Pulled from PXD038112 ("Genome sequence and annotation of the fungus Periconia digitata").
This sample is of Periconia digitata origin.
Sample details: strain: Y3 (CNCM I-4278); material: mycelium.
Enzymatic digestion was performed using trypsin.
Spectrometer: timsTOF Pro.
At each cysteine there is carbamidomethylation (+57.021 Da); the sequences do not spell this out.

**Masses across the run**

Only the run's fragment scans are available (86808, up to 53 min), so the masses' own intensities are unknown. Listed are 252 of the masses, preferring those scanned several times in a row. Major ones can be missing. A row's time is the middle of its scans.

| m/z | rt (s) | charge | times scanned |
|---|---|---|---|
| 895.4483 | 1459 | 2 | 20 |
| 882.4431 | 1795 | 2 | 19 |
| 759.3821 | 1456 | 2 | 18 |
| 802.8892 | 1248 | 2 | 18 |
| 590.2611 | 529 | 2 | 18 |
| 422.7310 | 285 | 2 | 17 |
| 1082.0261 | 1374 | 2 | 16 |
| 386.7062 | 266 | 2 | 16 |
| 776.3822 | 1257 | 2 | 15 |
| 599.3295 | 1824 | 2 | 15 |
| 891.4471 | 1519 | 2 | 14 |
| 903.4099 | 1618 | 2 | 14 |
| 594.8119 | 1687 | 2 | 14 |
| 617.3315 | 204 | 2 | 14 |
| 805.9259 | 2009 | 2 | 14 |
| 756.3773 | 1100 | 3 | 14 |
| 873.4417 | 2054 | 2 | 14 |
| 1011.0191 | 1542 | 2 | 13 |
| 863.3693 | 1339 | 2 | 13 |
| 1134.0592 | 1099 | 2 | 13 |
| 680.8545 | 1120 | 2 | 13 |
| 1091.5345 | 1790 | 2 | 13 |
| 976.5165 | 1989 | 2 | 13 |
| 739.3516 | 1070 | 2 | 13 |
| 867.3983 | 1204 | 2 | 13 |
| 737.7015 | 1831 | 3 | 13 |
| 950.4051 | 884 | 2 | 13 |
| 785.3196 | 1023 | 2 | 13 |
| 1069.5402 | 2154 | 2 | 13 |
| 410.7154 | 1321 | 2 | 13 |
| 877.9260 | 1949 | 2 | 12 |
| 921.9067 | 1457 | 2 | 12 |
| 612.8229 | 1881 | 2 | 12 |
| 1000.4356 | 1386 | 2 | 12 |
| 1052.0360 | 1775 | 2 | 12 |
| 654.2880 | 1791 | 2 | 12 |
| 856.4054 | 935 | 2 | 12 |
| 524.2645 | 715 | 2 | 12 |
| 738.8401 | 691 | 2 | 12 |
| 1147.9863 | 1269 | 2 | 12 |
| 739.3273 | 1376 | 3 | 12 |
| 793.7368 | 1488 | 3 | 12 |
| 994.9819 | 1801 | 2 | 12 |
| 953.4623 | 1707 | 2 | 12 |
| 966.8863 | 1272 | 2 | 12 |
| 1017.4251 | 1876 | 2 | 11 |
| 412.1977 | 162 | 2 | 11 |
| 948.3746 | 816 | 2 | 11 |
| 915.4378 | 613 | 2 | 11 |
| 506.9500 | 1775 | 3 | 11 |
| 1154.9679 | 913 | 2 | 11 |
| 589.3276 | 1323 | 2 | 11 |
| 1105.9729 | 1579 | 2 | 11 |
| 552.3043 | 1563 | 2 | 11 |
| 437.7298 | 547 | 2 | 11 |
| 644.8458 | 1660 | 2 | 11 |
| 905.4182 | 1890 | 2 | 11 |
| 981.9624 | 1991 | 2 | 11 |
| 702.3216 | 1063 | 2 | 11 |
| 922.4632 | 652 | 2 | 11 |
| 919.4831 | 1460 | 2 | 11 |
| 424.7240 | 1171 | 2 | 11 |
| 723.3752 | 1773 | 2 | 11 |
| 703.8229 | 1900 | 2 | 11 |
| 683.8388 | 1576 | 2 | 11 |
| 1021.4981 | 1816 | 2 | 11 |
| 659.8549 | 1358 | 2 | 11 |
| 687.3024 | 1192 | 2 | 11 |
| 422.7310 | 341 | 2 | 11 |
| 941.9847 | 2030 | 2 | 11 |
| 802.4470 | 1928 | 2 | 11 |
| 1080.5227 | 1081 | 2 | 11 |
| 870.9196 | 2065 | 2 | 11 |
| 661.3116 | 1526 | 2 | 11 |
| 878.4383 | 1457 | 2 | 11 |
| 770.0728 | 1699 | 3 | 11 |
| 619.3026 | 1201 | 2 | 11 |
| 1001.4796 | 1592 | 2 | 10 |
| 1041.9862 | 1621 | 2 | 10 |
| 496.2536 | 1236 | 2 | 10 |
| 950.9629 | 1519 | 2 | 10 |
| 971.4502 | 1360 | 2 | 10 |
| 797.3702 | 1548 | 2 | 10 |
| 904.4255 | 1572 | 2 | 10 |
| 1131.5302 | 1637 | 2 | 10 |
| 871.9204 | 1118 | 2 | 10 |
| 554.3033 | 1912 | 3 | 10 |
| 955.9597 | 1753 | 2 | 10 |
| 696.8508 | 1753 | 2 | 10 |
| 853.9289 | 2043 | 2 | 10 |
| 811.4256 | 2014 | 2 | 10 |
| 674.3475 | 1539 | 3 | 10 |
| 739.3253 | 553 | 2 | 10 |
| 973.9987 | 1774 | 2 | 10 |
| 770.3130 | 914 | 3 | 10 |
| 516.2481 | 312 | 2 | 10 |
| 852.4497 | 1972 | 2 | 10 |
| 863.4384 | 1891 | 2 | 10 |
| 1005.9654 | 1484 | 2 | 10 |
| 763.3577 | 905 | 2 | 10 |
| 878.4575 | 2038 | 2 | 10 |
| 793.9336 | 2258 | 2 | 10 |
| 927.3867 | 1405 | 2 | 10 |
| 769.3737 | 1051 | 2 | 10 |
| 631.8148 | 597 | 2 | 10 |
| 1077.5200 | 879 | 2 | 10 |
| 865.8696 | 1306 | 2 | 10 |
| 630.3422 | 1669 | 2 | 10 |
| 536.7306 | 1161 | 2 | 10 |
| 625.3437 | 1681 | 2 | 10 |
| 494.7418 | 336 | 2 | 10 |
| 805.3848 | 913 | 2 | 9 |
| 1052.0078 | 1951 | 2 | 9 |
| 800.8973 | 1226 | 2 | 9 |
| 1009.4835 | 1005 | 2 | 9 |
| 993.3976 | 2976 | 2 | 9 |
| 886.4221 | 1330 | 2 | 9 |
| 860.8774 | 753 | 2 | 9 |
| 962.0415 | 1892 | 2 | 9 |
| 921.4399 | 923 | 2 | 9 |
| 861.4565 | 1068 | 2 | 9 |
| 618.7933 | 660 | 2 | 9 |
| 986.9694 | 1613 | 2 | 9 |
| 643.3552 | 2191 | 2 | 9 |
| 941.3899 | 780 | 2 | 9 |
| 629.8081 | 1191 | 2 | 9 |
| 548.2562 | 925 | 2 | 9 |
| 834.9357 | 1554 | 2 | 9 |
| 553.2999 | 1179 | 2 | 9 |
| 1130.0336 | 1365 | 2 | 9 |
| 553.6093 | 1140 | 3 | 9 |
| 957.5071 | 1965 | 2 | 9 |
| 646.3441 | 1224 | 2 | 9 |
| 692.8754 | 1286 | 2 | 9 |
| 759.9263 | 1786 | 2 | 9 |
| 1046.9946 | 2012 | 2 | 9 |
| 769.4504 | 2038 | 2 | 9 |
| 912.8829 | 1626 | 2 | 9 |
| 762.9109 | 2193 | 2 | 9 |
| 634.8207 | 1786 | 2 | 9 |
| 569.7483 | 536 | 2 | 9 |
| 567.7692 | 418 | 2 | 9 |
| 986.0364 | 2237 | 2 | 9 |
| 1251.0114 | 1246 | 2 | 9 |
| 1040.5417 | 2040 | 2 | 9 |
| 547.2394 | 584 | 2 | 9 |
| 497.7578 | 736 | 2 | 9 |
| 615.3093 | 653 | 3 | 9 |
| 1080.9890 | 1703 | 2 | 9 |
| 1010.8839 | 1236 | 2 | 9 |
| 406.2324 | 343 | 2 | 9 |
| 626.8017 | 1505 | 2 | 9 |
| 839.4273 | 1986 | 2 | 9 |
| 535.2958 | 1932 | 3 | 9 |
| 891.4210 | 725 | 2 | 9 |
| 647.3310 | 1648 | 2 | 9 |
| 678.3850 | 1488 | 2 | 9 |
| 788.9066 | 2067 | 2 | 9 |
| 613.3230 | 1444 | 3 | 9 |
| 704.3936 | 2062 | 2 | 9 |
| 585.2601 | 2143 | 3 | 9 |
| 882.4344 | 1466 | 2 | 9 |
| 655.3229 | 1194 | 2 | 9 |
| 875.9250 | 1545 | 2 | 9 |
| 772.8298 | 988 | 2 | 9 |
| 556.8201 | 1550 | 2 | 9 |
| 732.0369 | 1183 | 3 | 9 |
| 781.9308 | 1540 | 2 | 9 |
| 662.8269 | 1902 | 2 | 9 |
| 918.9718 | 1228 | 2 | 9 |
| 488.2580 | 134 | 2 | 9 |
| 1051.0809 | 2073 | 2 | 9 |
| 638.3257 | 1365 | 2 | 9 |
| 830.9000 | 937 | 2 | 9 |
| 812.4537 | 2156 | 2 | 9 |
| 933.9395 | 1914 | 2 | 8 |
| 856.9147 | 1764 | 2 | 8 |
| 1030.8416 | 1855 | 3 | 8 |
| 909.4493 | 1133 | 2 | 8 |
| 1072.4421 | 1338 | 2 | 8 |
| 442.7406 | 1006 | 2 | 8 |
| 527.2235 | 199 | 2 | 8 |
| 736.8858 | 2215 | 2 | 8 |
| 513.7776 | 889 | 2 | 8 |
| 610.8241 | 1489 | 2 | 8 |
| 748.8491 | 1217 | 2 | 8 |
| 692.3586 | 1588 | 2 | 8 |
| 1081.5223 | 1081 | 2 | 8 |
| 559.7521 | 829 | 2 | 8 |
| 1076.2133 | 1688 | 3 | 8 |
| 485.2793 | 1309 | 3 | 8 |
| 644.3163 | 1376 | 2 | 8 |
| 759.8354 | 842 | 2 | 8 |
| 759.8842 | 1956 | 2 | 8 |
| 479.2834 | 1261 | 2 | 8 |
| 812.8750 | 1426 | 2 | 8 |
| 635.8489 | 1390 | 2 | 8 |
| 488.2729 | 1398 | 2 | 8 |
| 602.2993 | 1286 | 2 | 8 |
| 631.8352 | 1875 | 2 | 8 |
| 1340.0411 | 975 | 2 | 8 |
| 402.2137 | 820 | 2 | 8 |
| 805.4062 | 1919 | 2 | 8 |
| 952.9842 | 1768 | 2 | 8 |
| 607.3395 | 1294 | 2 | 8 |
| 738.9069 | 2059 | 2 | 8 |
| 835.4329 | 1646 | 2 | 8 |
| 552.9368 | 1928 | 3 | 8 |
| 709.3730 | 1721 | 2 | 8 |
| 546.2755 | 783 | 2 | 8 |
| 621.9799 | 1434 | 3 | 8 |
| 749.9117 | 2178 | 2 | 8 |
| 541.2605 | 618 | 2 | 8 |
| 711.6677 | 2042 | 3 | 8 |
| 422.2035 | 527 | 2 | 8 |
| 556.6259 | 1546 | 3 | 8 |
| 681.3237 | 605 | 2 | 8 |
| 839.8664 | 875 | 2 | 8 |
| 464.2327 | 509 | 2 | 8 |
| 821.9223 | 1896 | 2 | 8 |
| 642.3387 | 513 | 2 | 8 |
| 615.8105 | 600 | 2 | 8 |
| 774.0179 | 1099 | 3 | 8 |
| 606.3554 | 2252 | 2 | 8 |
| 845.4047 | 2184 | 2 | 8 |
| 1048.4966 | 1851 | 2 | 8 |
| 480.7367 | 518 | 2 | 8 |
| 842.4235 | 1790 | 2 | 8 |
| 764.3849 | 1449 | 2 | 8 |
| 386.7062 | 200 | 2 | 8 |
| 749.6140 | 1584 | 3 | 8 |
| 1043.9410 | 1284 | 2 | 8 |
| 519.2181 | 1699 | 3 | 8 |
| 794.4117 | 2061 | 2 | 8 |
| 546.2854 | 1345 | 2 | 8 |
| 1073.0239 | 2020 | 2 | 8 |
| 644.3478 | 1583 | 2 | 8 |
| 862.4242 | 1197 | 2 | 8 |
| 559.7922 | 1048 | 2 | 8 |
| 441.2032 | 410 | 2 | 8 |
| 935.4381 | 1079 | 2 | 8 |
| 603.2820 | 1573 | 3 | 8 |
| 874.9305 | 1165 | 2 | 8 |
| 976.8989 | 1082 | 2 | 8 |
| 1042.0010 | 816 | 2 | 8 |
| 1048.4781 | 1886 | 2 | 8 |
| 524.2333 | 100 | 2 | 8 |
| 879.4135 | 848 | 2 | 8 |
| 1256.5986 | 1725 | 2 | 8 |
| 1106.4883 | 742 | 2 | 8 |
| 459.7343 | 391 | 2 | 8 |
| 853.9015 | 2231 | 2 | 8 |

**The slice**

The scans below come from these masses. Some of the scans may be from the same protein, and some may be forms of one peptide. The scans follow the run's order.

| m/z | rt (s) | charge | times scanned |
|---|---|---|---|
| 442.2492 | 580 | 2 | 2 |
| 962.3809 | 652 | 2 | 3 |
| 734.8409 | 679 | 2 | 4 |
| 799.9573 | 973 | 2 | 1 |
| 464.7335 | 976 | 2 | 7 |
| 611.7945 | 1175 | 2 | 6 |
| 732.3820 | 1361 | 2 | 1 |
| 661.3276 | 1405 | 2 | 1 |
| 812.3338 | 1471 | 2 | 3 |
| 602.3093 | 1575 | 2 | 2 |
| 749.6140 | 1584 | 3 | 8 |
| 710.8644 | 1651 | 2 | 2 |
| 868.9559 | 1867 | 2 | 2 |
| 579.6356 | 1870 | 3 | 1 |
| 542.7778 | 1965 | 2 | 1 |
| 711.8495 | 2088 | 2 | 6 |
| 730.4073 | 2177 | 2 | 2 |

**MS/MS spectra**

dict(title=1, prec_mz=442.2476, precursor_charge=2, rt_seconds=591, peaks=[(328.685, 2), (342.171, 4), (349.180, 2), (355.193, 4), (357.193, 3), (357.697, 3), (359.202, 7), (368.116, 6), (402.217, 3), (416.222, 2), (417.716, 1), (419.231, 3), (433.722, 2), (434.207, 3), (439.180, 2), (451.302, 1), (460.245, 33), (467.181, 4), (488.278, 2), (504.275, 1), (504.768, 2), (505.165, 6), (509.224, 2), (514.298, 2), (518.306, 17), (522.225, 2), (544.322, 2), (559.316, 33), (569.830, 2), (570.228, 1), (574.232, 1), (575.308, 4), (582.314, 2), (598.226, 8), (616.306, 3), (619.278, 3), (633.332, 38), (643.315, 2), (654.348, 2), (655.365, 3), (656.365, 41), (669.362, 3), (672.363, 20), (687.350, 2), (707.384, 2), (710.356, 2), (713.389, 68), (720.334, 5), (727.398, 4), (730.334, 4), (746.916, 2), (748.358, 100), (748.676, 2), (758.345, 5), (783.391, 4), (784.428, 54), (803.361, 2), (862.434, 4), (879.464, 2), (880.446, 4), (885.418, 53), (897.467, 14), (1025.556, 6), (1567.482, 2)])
Peak annotations: 359.202 y3 +PSR | 460.245 y4 +T | 559.316 y5 +V | 656.365 y6 +P | 328.685 y6++ | 713.389 y7 +G | 357.193 y7++ | 784.428 y8 +A | 342.171 y3-NH3 | 355.193 GPVT internal
Peptide call: VAGPVTPSR (near certain)
Another precursor seems to contribute: HDDVMLR, charge 2, m/z 443.21; its peaks: 368.116 b3 | 518.306 y4 | 598.226 b5 | 633.332 y5 | 748.358 y6

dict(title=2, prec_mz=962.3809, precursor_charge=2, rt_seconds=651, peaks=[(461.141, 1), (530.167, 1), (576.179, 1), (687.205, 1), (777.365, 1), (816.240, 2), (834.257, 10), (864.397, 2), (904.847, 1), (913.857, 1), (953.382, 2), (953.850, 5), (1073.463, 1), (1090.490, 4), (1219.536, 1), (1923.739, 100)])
Peak annotations: 777.365 y8 | 864.397 y9 +S | 1090.490 y11 +PE | 1219.536 y12 +E | 576.179 b5 | 834.257 b7 +EE | 1073.463 y11-NH3 | 687.205 b6-H2O | 816.240 b7-H2O | 953.850 prec-NH3++ | 1923.739 prec
Peptide call: TEDDDEEPESGSNEVSGK (very likely)

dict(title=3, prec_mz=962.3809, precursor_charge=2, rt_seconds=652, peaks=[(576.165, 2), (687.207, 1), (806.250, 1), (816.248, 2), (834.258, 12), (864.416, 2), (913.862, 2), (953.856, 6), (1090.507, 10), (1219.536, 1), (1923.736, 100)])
The same precursor as scan 2 and at about the same time. Shared peaks include that scan's b7, y9, y11 and y12.
Peak annotations: 864.416 y9 | 1090.507 y11 +PE | 1219.536 y12 +E | 834.258 b7 | 687.207 b6-H2O | 816.248 b7-H2O | 953.856 prec-NH3++
Peptide call: TEDDDEEPESGSNEVSGK (toss-up)

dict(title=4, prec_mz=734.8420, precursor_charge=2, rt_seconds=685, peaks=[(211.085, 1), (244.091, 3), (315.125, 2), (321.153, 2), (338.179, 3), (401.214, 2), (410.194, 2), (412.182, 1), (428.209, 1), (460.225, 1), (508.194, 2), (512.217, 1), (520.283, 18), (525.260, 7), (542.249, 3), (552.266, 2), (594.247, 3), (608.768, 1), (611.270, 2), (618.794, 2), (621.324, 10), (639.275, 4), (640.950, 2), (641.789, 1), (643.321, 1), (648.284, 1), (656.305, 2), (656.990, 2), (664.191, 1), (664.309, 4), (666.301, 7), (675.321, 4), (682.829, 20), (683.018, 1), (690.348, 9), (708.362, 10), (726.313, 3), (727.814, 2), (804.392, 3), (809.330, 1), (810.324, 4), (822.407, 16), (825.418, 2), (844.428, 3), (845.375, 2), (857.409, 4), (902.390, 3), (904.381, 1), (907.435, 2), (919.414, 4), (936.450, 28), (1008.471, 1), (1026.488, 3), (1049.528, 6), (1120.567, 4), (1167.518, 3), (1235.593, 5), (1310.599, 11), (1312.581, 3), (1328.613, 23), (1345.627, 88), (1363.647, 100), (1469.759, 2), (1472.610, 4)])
Peak annotations: no assignments
Peptide call: no reliable match

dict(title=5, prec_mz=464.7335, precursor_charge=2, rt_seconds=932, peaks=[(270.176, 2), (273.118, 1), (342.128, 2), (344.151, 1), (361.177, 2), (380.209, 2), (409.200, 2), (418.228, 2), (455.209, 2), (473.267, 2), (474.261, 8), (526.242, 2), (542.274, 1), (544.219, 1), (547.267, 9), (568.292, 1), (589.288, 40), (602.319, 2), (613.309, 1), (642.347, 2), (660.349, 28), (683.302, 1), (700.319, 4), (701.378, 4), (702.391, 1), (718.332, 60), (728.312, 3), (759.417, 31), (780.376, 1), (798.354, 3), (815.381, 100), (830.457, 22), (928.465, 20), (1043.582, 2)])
Peak annotations: 361.177 y3 +ADR | 474.261 y4 +I | 589.288 y5 +D | 718.332 y6 +E | 815.381 y7 +P | 455.209 b4 | 568.292 b5 +I | 273.118 y2-NH3 | 344.151 y3-NH3 | 700.319 y6-H2O | 798.354 y7-NH3 | 928.465 prec | 342.128 PED internal | 526.242 PEDIA internal
Peptide call: LPEDIADR (near certain)
Another precursor seems to contribute: VAVLEEAAK, charge 2, m/z 465.26; its peaks: 270.176 b3 | 418.228 y4 | 547.267 y5 | 660.349 y6 | 759.417 y7 | 830.457 y8

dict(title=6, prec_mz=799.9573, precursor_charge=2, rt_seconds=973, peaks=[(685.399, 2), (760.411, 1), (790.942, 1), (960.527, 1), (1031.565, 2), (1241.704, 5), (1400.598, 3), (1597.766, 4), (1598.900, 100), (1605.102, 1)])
Peak annotations: 760.411 y7 | 960.527 y9 +TV | 1031.565 y10 +A | 1241.704 y12 +PI | 685.399 y13++ +K | 790.942 prec-H2O++ | 1598.900 prec
Peptide call: TQKPIATVSTPLSQK (very likely)

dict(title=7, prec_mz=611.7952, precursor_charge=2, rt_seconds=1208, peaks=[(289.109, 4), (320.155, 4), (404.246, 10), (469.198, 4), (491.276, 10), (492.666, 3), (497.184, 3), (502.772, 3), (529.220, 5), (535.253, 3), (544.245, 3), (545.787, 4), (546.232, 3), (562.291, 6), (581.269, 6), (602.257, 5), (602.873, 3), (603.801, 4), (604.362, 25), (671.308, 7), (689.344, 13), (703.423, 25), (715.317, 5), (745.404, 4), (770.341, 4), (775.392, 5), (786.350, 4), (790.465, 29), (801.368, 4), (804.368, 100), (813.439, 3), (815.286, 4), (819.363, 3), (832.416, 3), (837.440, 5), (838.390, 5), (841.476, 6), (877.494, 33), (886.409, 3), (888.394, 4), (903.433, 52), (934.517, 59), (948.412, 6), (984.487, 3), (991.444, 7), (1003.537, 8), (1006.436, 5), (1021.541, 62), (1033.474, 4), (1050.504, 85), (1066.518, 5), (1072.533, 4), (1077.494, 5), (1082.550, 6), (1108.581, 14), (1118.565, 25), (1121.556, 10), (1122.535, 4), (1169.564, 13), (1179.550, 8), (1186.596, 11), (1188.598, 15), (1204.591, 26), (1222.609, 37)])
Peak annotations: 689.344 y6 | 804.368 y7 +D | 903.433 y8 +V | 1050.504 y9 +F | 1121.556 y10 +A | 320.155 b3 +TAF | 832.416 b8 | 786.350 y7-H2O | 886.409 y8-NH3 | 1033.474 y9-NH3
Peptide call: TAFVDQGLDEK (near certain)

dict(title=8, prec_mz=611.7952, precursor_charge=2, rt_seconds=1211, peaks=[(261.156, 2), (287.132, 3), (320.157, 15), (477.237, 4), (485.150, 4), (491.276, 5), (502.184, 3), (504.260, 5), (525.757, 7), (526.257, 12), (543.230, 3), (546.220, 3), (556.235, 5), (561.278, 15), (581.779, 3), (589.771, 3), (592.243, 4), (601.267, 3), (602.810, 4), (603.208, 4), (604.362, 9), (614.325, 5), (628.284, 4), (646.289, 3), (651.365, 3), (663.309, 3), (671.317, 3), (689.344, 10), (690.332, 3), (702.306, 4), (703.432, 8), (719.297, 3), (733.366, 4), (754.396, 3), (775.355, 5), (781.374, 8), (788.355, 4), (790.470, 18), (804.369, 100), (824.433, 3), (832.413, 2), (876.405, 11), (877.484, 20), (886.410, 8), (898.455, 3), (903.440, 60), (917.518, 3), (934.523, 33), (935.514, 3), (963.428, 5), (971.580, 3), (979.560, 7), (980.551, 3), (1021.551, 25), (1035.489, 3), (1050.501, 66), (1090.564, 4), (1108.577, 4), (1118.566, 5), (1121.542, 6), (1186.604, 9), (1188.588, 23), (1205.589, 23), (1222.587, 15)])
Same precursor as scan 7 and at about the same time. Recurring here: that scan's b3, b8, y6, y7, y8, y9 and y10.
Peak annotations: 504.260 y4 | 561.278 y5 +G | 689.344 y6 +Q | 804.369 y7 +D | 903.440 y8 +V | 1050.501 y9 +F | 525.757 y9++ | 1121.542 y10 +A | 320.157 b3 +TAF | 832.413 b8 | 886.410 y8-NH3 | 702.306 b7-NH3 | 1222.587 prec
Peptide call: TAFVDQGLDEK (near certain)

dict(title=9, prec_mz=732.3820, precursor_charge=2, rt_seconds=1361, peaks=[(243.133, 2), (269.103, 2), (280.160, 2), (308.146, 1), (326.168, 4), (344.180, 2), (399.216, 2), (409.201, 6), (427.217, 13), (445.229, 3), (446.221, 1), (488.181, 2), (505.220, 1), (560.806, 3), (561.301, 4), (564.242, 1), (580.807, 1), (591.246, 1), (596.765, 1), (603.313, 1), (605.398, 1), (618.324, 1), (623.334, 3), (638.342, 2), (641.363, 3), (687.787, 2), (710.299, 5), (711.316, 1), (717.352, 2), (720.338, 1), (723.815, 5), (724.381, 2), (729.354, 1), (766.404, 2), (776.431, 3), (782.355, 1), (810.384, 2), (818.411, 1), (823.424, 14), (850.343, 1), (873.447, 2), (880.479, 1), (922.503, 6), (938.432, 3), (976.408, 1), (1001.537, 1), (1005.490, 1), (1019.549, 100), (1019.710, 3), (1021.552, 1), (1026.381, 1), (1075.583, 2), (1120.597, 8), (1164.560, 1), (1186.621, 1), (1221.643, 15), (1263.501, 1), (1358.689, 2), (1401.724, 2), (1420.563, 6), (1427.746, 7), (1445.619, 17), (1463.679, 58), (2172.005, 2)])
Peak annotations: 638.342 y6 | 766.404 y7 +Q | 823.424 y8 +G | 922.503 y9 +V | 1019.549 y10 +P | 1120.597 y11 +T | 560.806 y11++ | 1221.643 y12 +T | 243.133 b2 +EI | 344.180 b3 +T | 445.229 b4 +T | 1001.537 y10-H2O | 326.168 b3-H2O | 427.217 b4-H2O | 623.334 b6-H2O
Peptide call: EITTPVGQTYAGVK (near certain)

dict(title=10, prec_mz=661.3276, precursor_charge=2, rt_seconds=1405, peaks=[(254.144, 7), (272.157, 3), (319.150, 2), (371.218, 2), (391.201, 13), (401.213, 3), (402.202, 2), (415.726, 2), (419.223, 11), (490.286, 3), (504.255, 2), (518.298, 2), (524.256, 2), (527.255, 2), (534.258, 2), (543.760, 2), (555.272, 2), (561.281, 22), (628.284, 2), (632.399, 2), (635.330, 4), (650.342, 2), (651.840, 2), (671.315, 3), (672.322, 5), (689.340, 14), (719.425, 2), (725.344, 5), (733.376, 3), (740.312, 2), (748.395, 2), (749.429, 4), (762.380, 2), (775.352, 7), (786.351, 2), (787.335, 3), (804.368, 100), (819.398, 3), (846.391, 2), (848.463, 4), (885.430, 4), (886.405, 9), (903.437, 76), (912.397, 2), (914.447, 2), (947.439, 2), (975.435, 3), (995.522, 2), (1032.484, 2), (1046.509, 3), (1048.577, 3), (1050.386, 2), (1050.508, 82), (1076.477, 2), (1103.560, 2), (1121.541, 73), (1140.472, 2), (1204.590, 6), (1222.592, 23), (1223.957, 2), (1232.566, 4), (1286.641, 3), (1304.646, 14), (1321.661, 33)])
Against scan 7, the neutral mass is about 99.06 Da heavier. The peaks in common include scan 7's y6, y7, y8, y9 and y10. Moved by the same mass: that scan's b3 to 419.223 (b4 here).
Peak annotations: 504.255 y4 | 561.281 y5 +G | 689.340 y6 +Q | 804.368 y7 +D | 903.437 y8 +V | 1050.508 y9 +F | 1121.541 y10 +A | 1222.592 y11 +T | 272.157 b3 +VTA | 419.223 b4 +F | 518.298 b5 +V | 1046.509 b10 | 672.322 y6-NH3 | 786.351 y7-H2O | 787.335 y7-NH3 | 885.430 y8-H2O | 886.405 y8-NH3 | 1032.484 y9-H2O | 1204.590 y11-H2O | 254.144 b3-H2O | 401.213 b4-H2O | 914.447 b9-NH3 | 1321.661 prec
Peptide call: VTAFVDQGLDEK (near certain)

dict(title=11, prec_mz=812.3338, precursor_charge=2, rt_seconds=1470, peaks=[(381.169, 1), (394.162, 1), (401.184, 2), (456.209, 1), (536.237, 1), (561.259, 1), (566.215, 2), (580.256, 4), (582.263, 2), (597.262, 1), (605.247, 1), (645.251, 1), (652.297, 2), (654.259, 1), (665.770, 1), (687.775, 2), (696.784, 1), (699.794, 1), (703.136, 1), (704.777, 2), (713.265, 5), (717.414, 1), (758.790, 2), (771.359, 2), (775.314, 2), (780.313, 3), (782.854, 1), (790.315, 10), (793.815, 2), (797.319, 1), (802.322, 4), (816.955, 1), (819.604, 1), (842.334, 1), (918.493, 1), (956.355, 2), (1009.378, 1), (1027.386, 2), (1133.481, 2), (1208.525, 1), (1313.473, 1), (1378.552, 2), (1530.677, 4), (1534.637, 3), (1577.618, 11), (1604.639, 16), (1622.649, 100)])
Peak annotations: no assignments
Peptide call: no reliable match

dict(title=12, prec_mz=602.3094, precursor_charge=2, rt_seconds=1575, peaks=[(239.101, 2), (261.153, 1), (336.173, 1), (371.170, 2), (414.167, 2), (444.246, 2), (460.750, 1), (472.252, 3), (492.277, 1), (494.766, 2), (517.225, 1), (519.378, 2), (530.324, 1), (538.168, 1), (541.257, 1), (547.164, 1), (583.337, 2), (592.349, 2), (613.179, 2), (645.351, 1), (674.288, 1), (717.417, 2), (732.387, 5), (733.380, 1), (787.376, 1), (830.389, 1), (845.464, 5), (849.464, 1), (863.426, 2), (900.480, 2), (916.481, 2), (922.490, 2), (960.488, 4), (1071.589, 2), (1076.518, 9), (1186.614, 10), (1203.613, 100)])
Peak annotations: 530.324 y4 | 645.351 y5 +D | 732.387 y6 +S | 845.464 y7 +L | 960.488 y8 +D | 674.288 b6 | 787.376 b7 +I | 541.257 b5-H2O | 1203.613 prec
Peptide call: KDDLSDILER (very likely)

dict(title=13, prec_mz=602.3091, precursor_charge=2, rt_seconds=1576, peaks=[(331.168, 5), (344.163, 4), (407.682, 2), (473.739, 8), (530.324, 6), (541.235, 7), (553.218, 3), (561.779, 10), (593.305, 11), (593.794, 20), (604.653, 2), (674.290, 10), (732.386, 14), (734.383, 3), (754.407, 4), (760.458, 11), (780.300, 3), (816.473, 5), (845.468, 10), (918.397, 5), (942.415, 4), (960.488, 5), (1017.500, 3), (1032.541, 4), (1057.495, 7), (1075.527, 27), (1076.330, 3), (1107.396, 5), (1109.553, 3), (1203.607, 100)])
The same precursor as scan 12 and at about the same time. Recurring here: scan 12's b6, y4, y6, y7 and y8.
Peak annotations: 530.324 y4 | 732.386 y6 +SD | 845.468 y7 +L | 960.488 y8 +D | 1075.527 y9 +D | 674.290 b6 | 1057.495 y9-H2O | 593.305 prec-H2O++ | 593.794 prec-NH3++ | 1203.607 prec
Peptide call: KDDLSDILER (near certain)

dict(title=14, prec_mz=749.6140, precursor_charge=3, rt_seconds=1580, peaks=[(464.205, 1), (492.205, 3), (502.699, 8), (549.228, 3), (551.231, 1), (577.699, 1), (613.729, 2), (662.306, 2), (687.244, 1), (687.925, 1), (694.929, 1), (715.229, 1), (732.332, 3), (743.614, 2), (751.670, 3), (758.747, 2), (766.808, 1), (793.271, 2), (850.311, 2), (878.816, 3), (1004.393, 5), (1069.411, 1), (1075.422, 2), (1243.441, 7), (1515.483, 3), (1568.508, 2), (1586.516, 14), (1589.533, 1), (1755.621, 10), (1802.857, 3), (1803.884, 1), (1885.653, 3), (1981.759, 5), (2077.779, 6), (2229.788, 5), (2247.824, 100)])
Peak annotations: no assignments
Peptide call: no confident match

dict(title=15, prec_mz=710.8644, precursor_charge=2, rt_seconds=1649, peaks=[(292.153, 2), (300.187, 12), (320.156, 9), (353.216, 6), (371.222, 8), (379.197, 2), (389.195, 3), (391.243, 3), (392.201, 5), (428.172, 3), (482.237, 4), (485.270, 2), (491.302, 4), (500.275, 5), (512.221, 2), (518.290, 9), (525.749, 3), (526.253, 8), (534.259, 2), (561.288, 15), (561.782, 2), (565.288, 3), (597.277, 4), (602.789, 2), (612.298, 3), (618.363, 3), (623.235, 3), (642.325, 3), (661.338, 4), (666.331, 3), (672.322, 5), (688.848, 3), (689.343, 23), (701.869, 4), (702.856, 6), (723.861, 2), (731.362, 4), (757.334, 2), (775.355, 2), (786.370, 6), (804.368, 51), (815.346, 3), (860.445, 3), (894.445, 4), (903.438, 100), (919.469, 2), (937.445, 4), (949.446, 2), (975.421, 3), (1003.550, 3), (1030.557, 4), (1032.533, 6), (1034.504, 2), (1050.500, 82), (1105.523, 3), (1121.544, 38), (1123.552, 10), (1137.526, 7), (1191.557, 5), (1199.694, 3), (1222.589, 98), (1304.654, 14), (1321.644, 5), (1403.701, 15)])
Against scan 10, this peptide measures about 99.07 Da heavier. Shared peaks include scan 10's y5, y6, y7, y8, y9, y10 and y11. Shifted by that mass: scan 10's b3 to 371.222 (b4 here), b4 to 518.290 (b5 here).
Peak annotations: 561.288 y5 | 689.343 y6 +Q | 804.368 y7 +D | 903.438 y8 +V | 1050.500 y9 +F | 525.749 y9++ | 1121.544 y10 +A | 1222.589 y11 +T | 1321.644 y12 +V | 661.338 y12++ | 300.187 b3 +VVT | 371.222 b4 +A | 518.290 b5 +F | 860.445 b8 +VDQ | 1030.557 b10 +GL | 672.322 y6-NH3 | 786.370 y7-H2O | 602.789 y11-H2O++ | 1304.654 y12-NH3 | 353.216 b4-H2O | 500.275 b5-H2O | 701.869 prec-H2O++ | 320.156 TAF internal
Peptide call: VVTAFVDQGLDEK (near certain)

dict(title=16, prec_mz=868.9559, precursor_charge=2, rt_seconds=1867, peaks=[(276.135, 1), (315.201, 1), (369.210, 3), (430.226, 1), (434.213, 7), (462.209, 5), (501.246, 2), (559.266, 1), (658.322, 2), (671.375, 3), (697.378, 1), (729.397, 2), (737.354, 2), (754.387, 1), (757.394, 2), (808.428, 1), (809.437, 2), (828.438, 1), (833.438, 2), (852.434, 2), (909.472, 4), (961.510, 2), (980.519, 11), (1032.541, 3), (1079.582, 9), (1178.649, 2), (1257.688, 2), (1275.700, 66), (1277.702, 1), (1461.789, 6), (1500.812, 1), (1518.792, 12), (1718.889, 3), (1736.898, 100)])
Peak annotations: 315.201 y3 +APK | 430.226 y4 +D | 671.375 y7 +GIA | 808.428 y8 +H | 909.472 y9 +T | 980.519 y10 +A | 1079.582 y11 +V | 1178.649 y12 +V | 1275.700 y13 +P | 1461.789 y14 +W | 1518.792 y15 +G | 833.438 y16++ +F | 276.135 b3 +AFG | 462.209 b4 +W | 559.266 b5 +P | 658.322 b6 +V | 757.394 b7 +V | 828.438 b8 +A | 1257.688 y13-H2O | 1500.812 y15-H2O | 1736.898 prec
Peptide call: AFGWPVVATHGIADAPK (near certain)

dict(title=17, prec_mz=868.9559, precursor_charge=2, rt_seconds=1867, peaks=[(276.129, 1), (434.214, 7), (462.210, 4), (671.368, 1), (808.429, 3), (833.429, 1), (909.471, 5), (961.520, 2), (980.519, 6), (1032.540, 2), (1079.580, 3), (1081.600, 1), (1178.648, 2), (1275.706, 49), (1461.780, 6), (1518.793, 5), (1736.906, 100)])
The same precursor as scan 16 and at about the same time. Recurring here: that scan's y9, y10, y11, y12, y13, y14, y15 and y16++.
Peak annotations: 671.368 y7 | 808.429 y8 +H | 909.471 y9 +T | 980.519 y10 +A | 1079.580 y11 +V | 1178.648 y12 +V | 1275.706 y13 +P | 1461.780 y14 +W | 1518.793 y15 +G | 833.429 y16++ +F | 276.129 b3 +AFG | 462.210 b4 +W | 434.214 a4 | 1736.906 prec
Peptide call: AFGWPVVATHGIADAPK (near certain)

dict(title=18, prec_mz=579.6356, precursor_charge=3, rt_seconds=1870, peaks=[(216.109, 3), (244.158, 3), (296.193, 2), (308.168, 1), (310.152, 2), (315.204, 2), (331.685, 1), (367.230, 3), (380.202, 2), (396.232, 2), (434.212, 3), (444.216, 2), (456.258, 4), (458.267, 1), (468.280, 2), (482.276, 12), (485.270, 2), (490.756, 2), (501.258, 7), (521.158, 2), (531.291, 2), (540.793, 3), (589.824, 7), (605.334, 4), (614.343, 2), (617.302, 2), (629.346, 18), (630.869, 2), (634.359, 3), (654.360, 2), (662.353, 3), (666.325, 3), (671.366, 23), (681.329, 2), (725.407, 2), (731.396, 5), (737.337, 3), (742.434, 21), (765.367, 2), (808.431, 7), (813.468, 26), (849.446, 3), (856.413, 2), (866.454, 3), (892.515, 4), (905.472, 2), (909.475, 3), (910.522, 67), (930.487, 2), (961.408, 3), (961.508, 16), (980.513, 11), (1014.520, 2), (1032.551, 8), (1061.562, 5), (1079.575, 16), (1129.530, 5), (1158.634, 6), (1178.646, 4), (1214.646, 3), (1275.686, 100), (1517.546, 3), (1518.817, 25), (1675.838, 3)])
The same neutral mass as scan 16, in a different charge state and at about the same time. Shared peaks include that scan's y7, y8, y9, y10, y11, y12, y13 and y15.
Peak annotations: 315.204 y3 +APK | 501.258 y5 +AD | 614.343 y6 +I | 671.366 y7 +G | 808.431 y8 +H | 909.475 y9 +T | 980.513 y10 +A | 490.756 y10++ | 1079.575 y11 +V | 1178.646 y12 +V | 589.824 y12++ | 1275.686 y13 +P | 731.396 y14++ +W | 1518.817 y15 +G | 654.360 b13++ | 1061.562 y11-H2O | 531.291 y11-H2O++ | 629.346 y13-H2O++ | 296.193 PVV internal | 308.168 HGI internal | 310.152 ATH internal | 367.230 PVVA internal | 468.280 PVVAT internal | 482.276 WPVV internal | 605.334 PVVATH internal
Peptide call: AFGWPVVATHGIADAPK (near certain)

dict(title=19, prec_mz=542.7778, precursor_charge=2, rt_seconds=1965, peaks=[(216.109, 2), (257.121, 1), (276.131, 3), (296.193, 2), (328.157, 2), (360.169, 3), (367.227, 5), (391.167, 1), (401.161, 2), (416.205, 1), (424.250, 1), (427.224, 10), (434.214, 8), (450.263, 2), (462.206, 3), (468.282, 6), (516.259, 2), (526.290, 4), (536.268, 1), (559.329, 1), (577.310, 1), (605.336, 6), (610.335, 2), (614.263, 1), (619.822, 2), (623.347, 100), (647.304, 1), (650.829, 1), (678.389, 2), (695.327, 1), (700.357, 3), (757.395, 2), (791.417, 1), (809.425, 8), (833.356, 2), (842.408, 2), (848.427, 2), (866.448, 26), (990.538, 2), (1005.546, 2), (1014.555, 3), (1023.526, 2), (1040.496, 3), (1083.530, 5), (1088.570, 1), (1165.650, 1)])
Against scan 18, this peptide measures about 652.34 Da lighter. Moved by the same mass: that scan's y11 to 427.224 (y4 here), y12 to 526.290 (y5 here), y13 to 623.347 (y6 here).
Peak annotations: 257.121 y2 +TH | 328.157 y3 +A | 427.224 y4 +V | 526.290 y5 +V | 623.347 y6 +P | 809.425 y7 +W | 866.448 y8 +G | 276.131 b3 +AFG | 462.206 b4 +W | 757.395 b7 +PVV | 605.336 y6-H2O | 791.417 y7-H2O | 848.427 y8-H2O | 434.214 a4 | 296.193 PVV internal | 367.227 PVVA internal
Peptide call: AFGWPVVATH (near certain)

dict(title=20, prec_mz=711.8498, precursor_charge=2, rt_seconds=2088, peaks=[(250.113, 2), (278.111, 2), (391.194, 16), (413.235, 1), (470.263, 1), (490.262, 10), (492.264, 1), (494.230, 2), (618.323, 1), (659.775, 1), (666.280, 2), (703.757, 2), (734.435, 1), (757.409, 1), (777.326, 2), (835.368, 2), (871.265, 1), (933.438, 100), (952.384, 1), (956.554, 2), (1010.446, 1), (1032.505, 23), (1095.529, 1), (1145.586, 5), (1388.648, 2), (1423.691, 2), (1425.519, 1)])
Peak annotations: 494.230 y4 | 666.280 y6 +GD | 933.438 y9 +PGL | 1032.505 y10 +V | 1145.586 y11 +I | 278.111 b2 +NY | 391.194 b3 +I | 490.262 b4 +V | 250.113 a2
Peptide call: NYIVPGLGDFGDR (very likely)

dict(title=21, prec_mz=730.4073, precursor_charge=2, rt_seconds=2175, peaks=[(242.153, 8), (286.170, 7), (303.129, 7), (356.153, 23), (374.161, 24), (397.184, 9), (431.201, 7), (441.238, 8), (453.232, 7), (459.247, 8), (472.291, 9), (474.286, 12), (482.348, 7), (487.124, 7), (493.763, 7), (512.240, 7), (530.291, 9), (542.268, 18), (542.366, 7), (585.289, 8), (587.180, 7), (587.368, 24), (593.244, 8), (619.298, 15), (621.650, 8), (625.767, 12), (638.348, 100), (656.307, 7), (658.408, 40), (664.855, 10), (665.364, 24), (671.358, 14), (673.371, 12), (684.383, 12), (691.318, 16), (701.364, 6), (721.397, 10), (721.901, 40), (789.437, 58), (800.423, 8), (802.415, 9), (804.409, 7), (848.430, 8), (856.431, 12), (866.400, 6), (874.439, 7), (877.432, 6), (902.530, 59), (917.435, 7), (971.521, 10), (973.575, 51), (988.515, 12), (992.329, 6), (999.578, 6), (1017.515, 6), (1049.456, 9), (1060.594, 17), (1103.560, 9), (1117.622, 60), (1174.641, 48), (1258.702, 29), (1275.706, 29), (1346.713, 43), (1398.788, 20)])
Peak annotations: 474.286 y4 | 587.368 y5 +I | 658.408 y6 +A | 789.437 y7 +M | 902.530 y8 +L | 973.575 y9 +A | 1060.594 y10 +S | 1117.622 y11 +G | 1174.641 y12 +G | 1275.706 y13 +T | 638.348 y13++ | 1346.713 y14 +A | 286.170 b3 +LAT | 671.358 b8 | 802.415 b9 +M | 664.855 y14-H2O++ | 665.364 y14-NH3++ | 721.397 prec-H2O++ | 721.901 prec-NH3++ | 303.129 TGGS internal
Peptide call: LATGGSALMAIDVLK (near certain)

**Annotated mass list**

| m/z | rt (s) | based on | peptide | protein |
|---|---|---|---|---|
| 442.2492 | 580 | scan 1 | VAGPVTPSR | DJ-1/PfpI domain-containing protein (A0A9W4XI45) |
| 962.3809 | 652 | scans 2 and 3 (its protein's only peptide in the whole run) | TEDDDEEPESGSNEVSGK | Nucleolar complex protein 2 (A0A9W4XYA5) (rests on one peptide) |
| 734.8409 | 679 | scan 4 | unknown | - |
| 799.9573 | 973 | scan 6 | TQKPIATVSTPLSQK | uracil phosphoribosyltransferase (A0A9W4UDF8) |
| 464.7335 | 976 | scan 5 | LPEDIADR | uracil phosphoribosyltransferase (A0A9W4UDF8) |
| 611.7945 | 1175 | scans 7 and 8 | TAFVDQGLDEK | uracil phosphoribosyltransferase (A0A9W4UDF8) |
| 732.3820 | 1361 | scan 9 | EITTPVGQTYAGVK | uracil phosphoribosyltransferase (A0A9W4UDF8) |
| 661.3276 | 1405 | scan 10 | VTAFVDQGLDEK | uracil phosphoribosyltransferase (A0A9W4UDF8) |
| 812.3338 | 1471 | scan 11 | unknown | - |
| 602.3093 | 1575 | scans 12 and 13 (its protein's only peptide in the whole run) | KDDLSDILER | Vacuolar protein sorting-associated protein 54 C-terminal domain-containing protein (A0A9W4U7U3) (rests on one peptide) |
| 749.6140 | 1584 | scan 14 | unknown | - |
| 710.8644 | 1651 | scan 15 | VVTAFVDQGLDEK | uracil phosphoribosyltransferase (A0A9W4UDF8) |
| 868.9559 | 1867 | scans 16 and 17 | AFGWPVVATHGIADAPK | DJ-1/PfpI domain-containing protein (A0A9W4XI45) |
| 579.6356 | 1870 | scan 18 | AFGWPVVATHGIADAPK | DJ-1/PfpI domain-containing protein (A0A9W4XI45) |
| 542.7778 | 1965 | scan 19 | AFGWPVVATH | DJ-1/PfpI domain-containing protein (A0A9W4XI45) |
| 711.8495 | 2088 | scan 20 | NYIVPGLGDFGDR | uracil phosphoribosyltransferase (A0A9W4UDF8) |
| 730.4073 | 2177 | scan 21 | LATGGSALMAIDVLK | uracil phosphoribosyltransferase (A0A9W4UDF8) |

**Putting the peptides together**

- Scans 1, 16, 17, 18 and 19: 3 peptides of DJ-1/PfpI domain-containing protein (PDIGIT_LOCUS5503, A0A9W4XI45). These scans cover residues 23-48 of its 165 residues.
- Scans 5, 6, 7, 8, 9, 10, 15, 20 and 21: 8 peptides of uracil phosphoribosyltransferase (PDIGIT_LOCUS6367, A0A9W4UDF8). These scans cover residues 20-34, 87-100, 151-158, 167-181 and 214-239 of its 243 residues.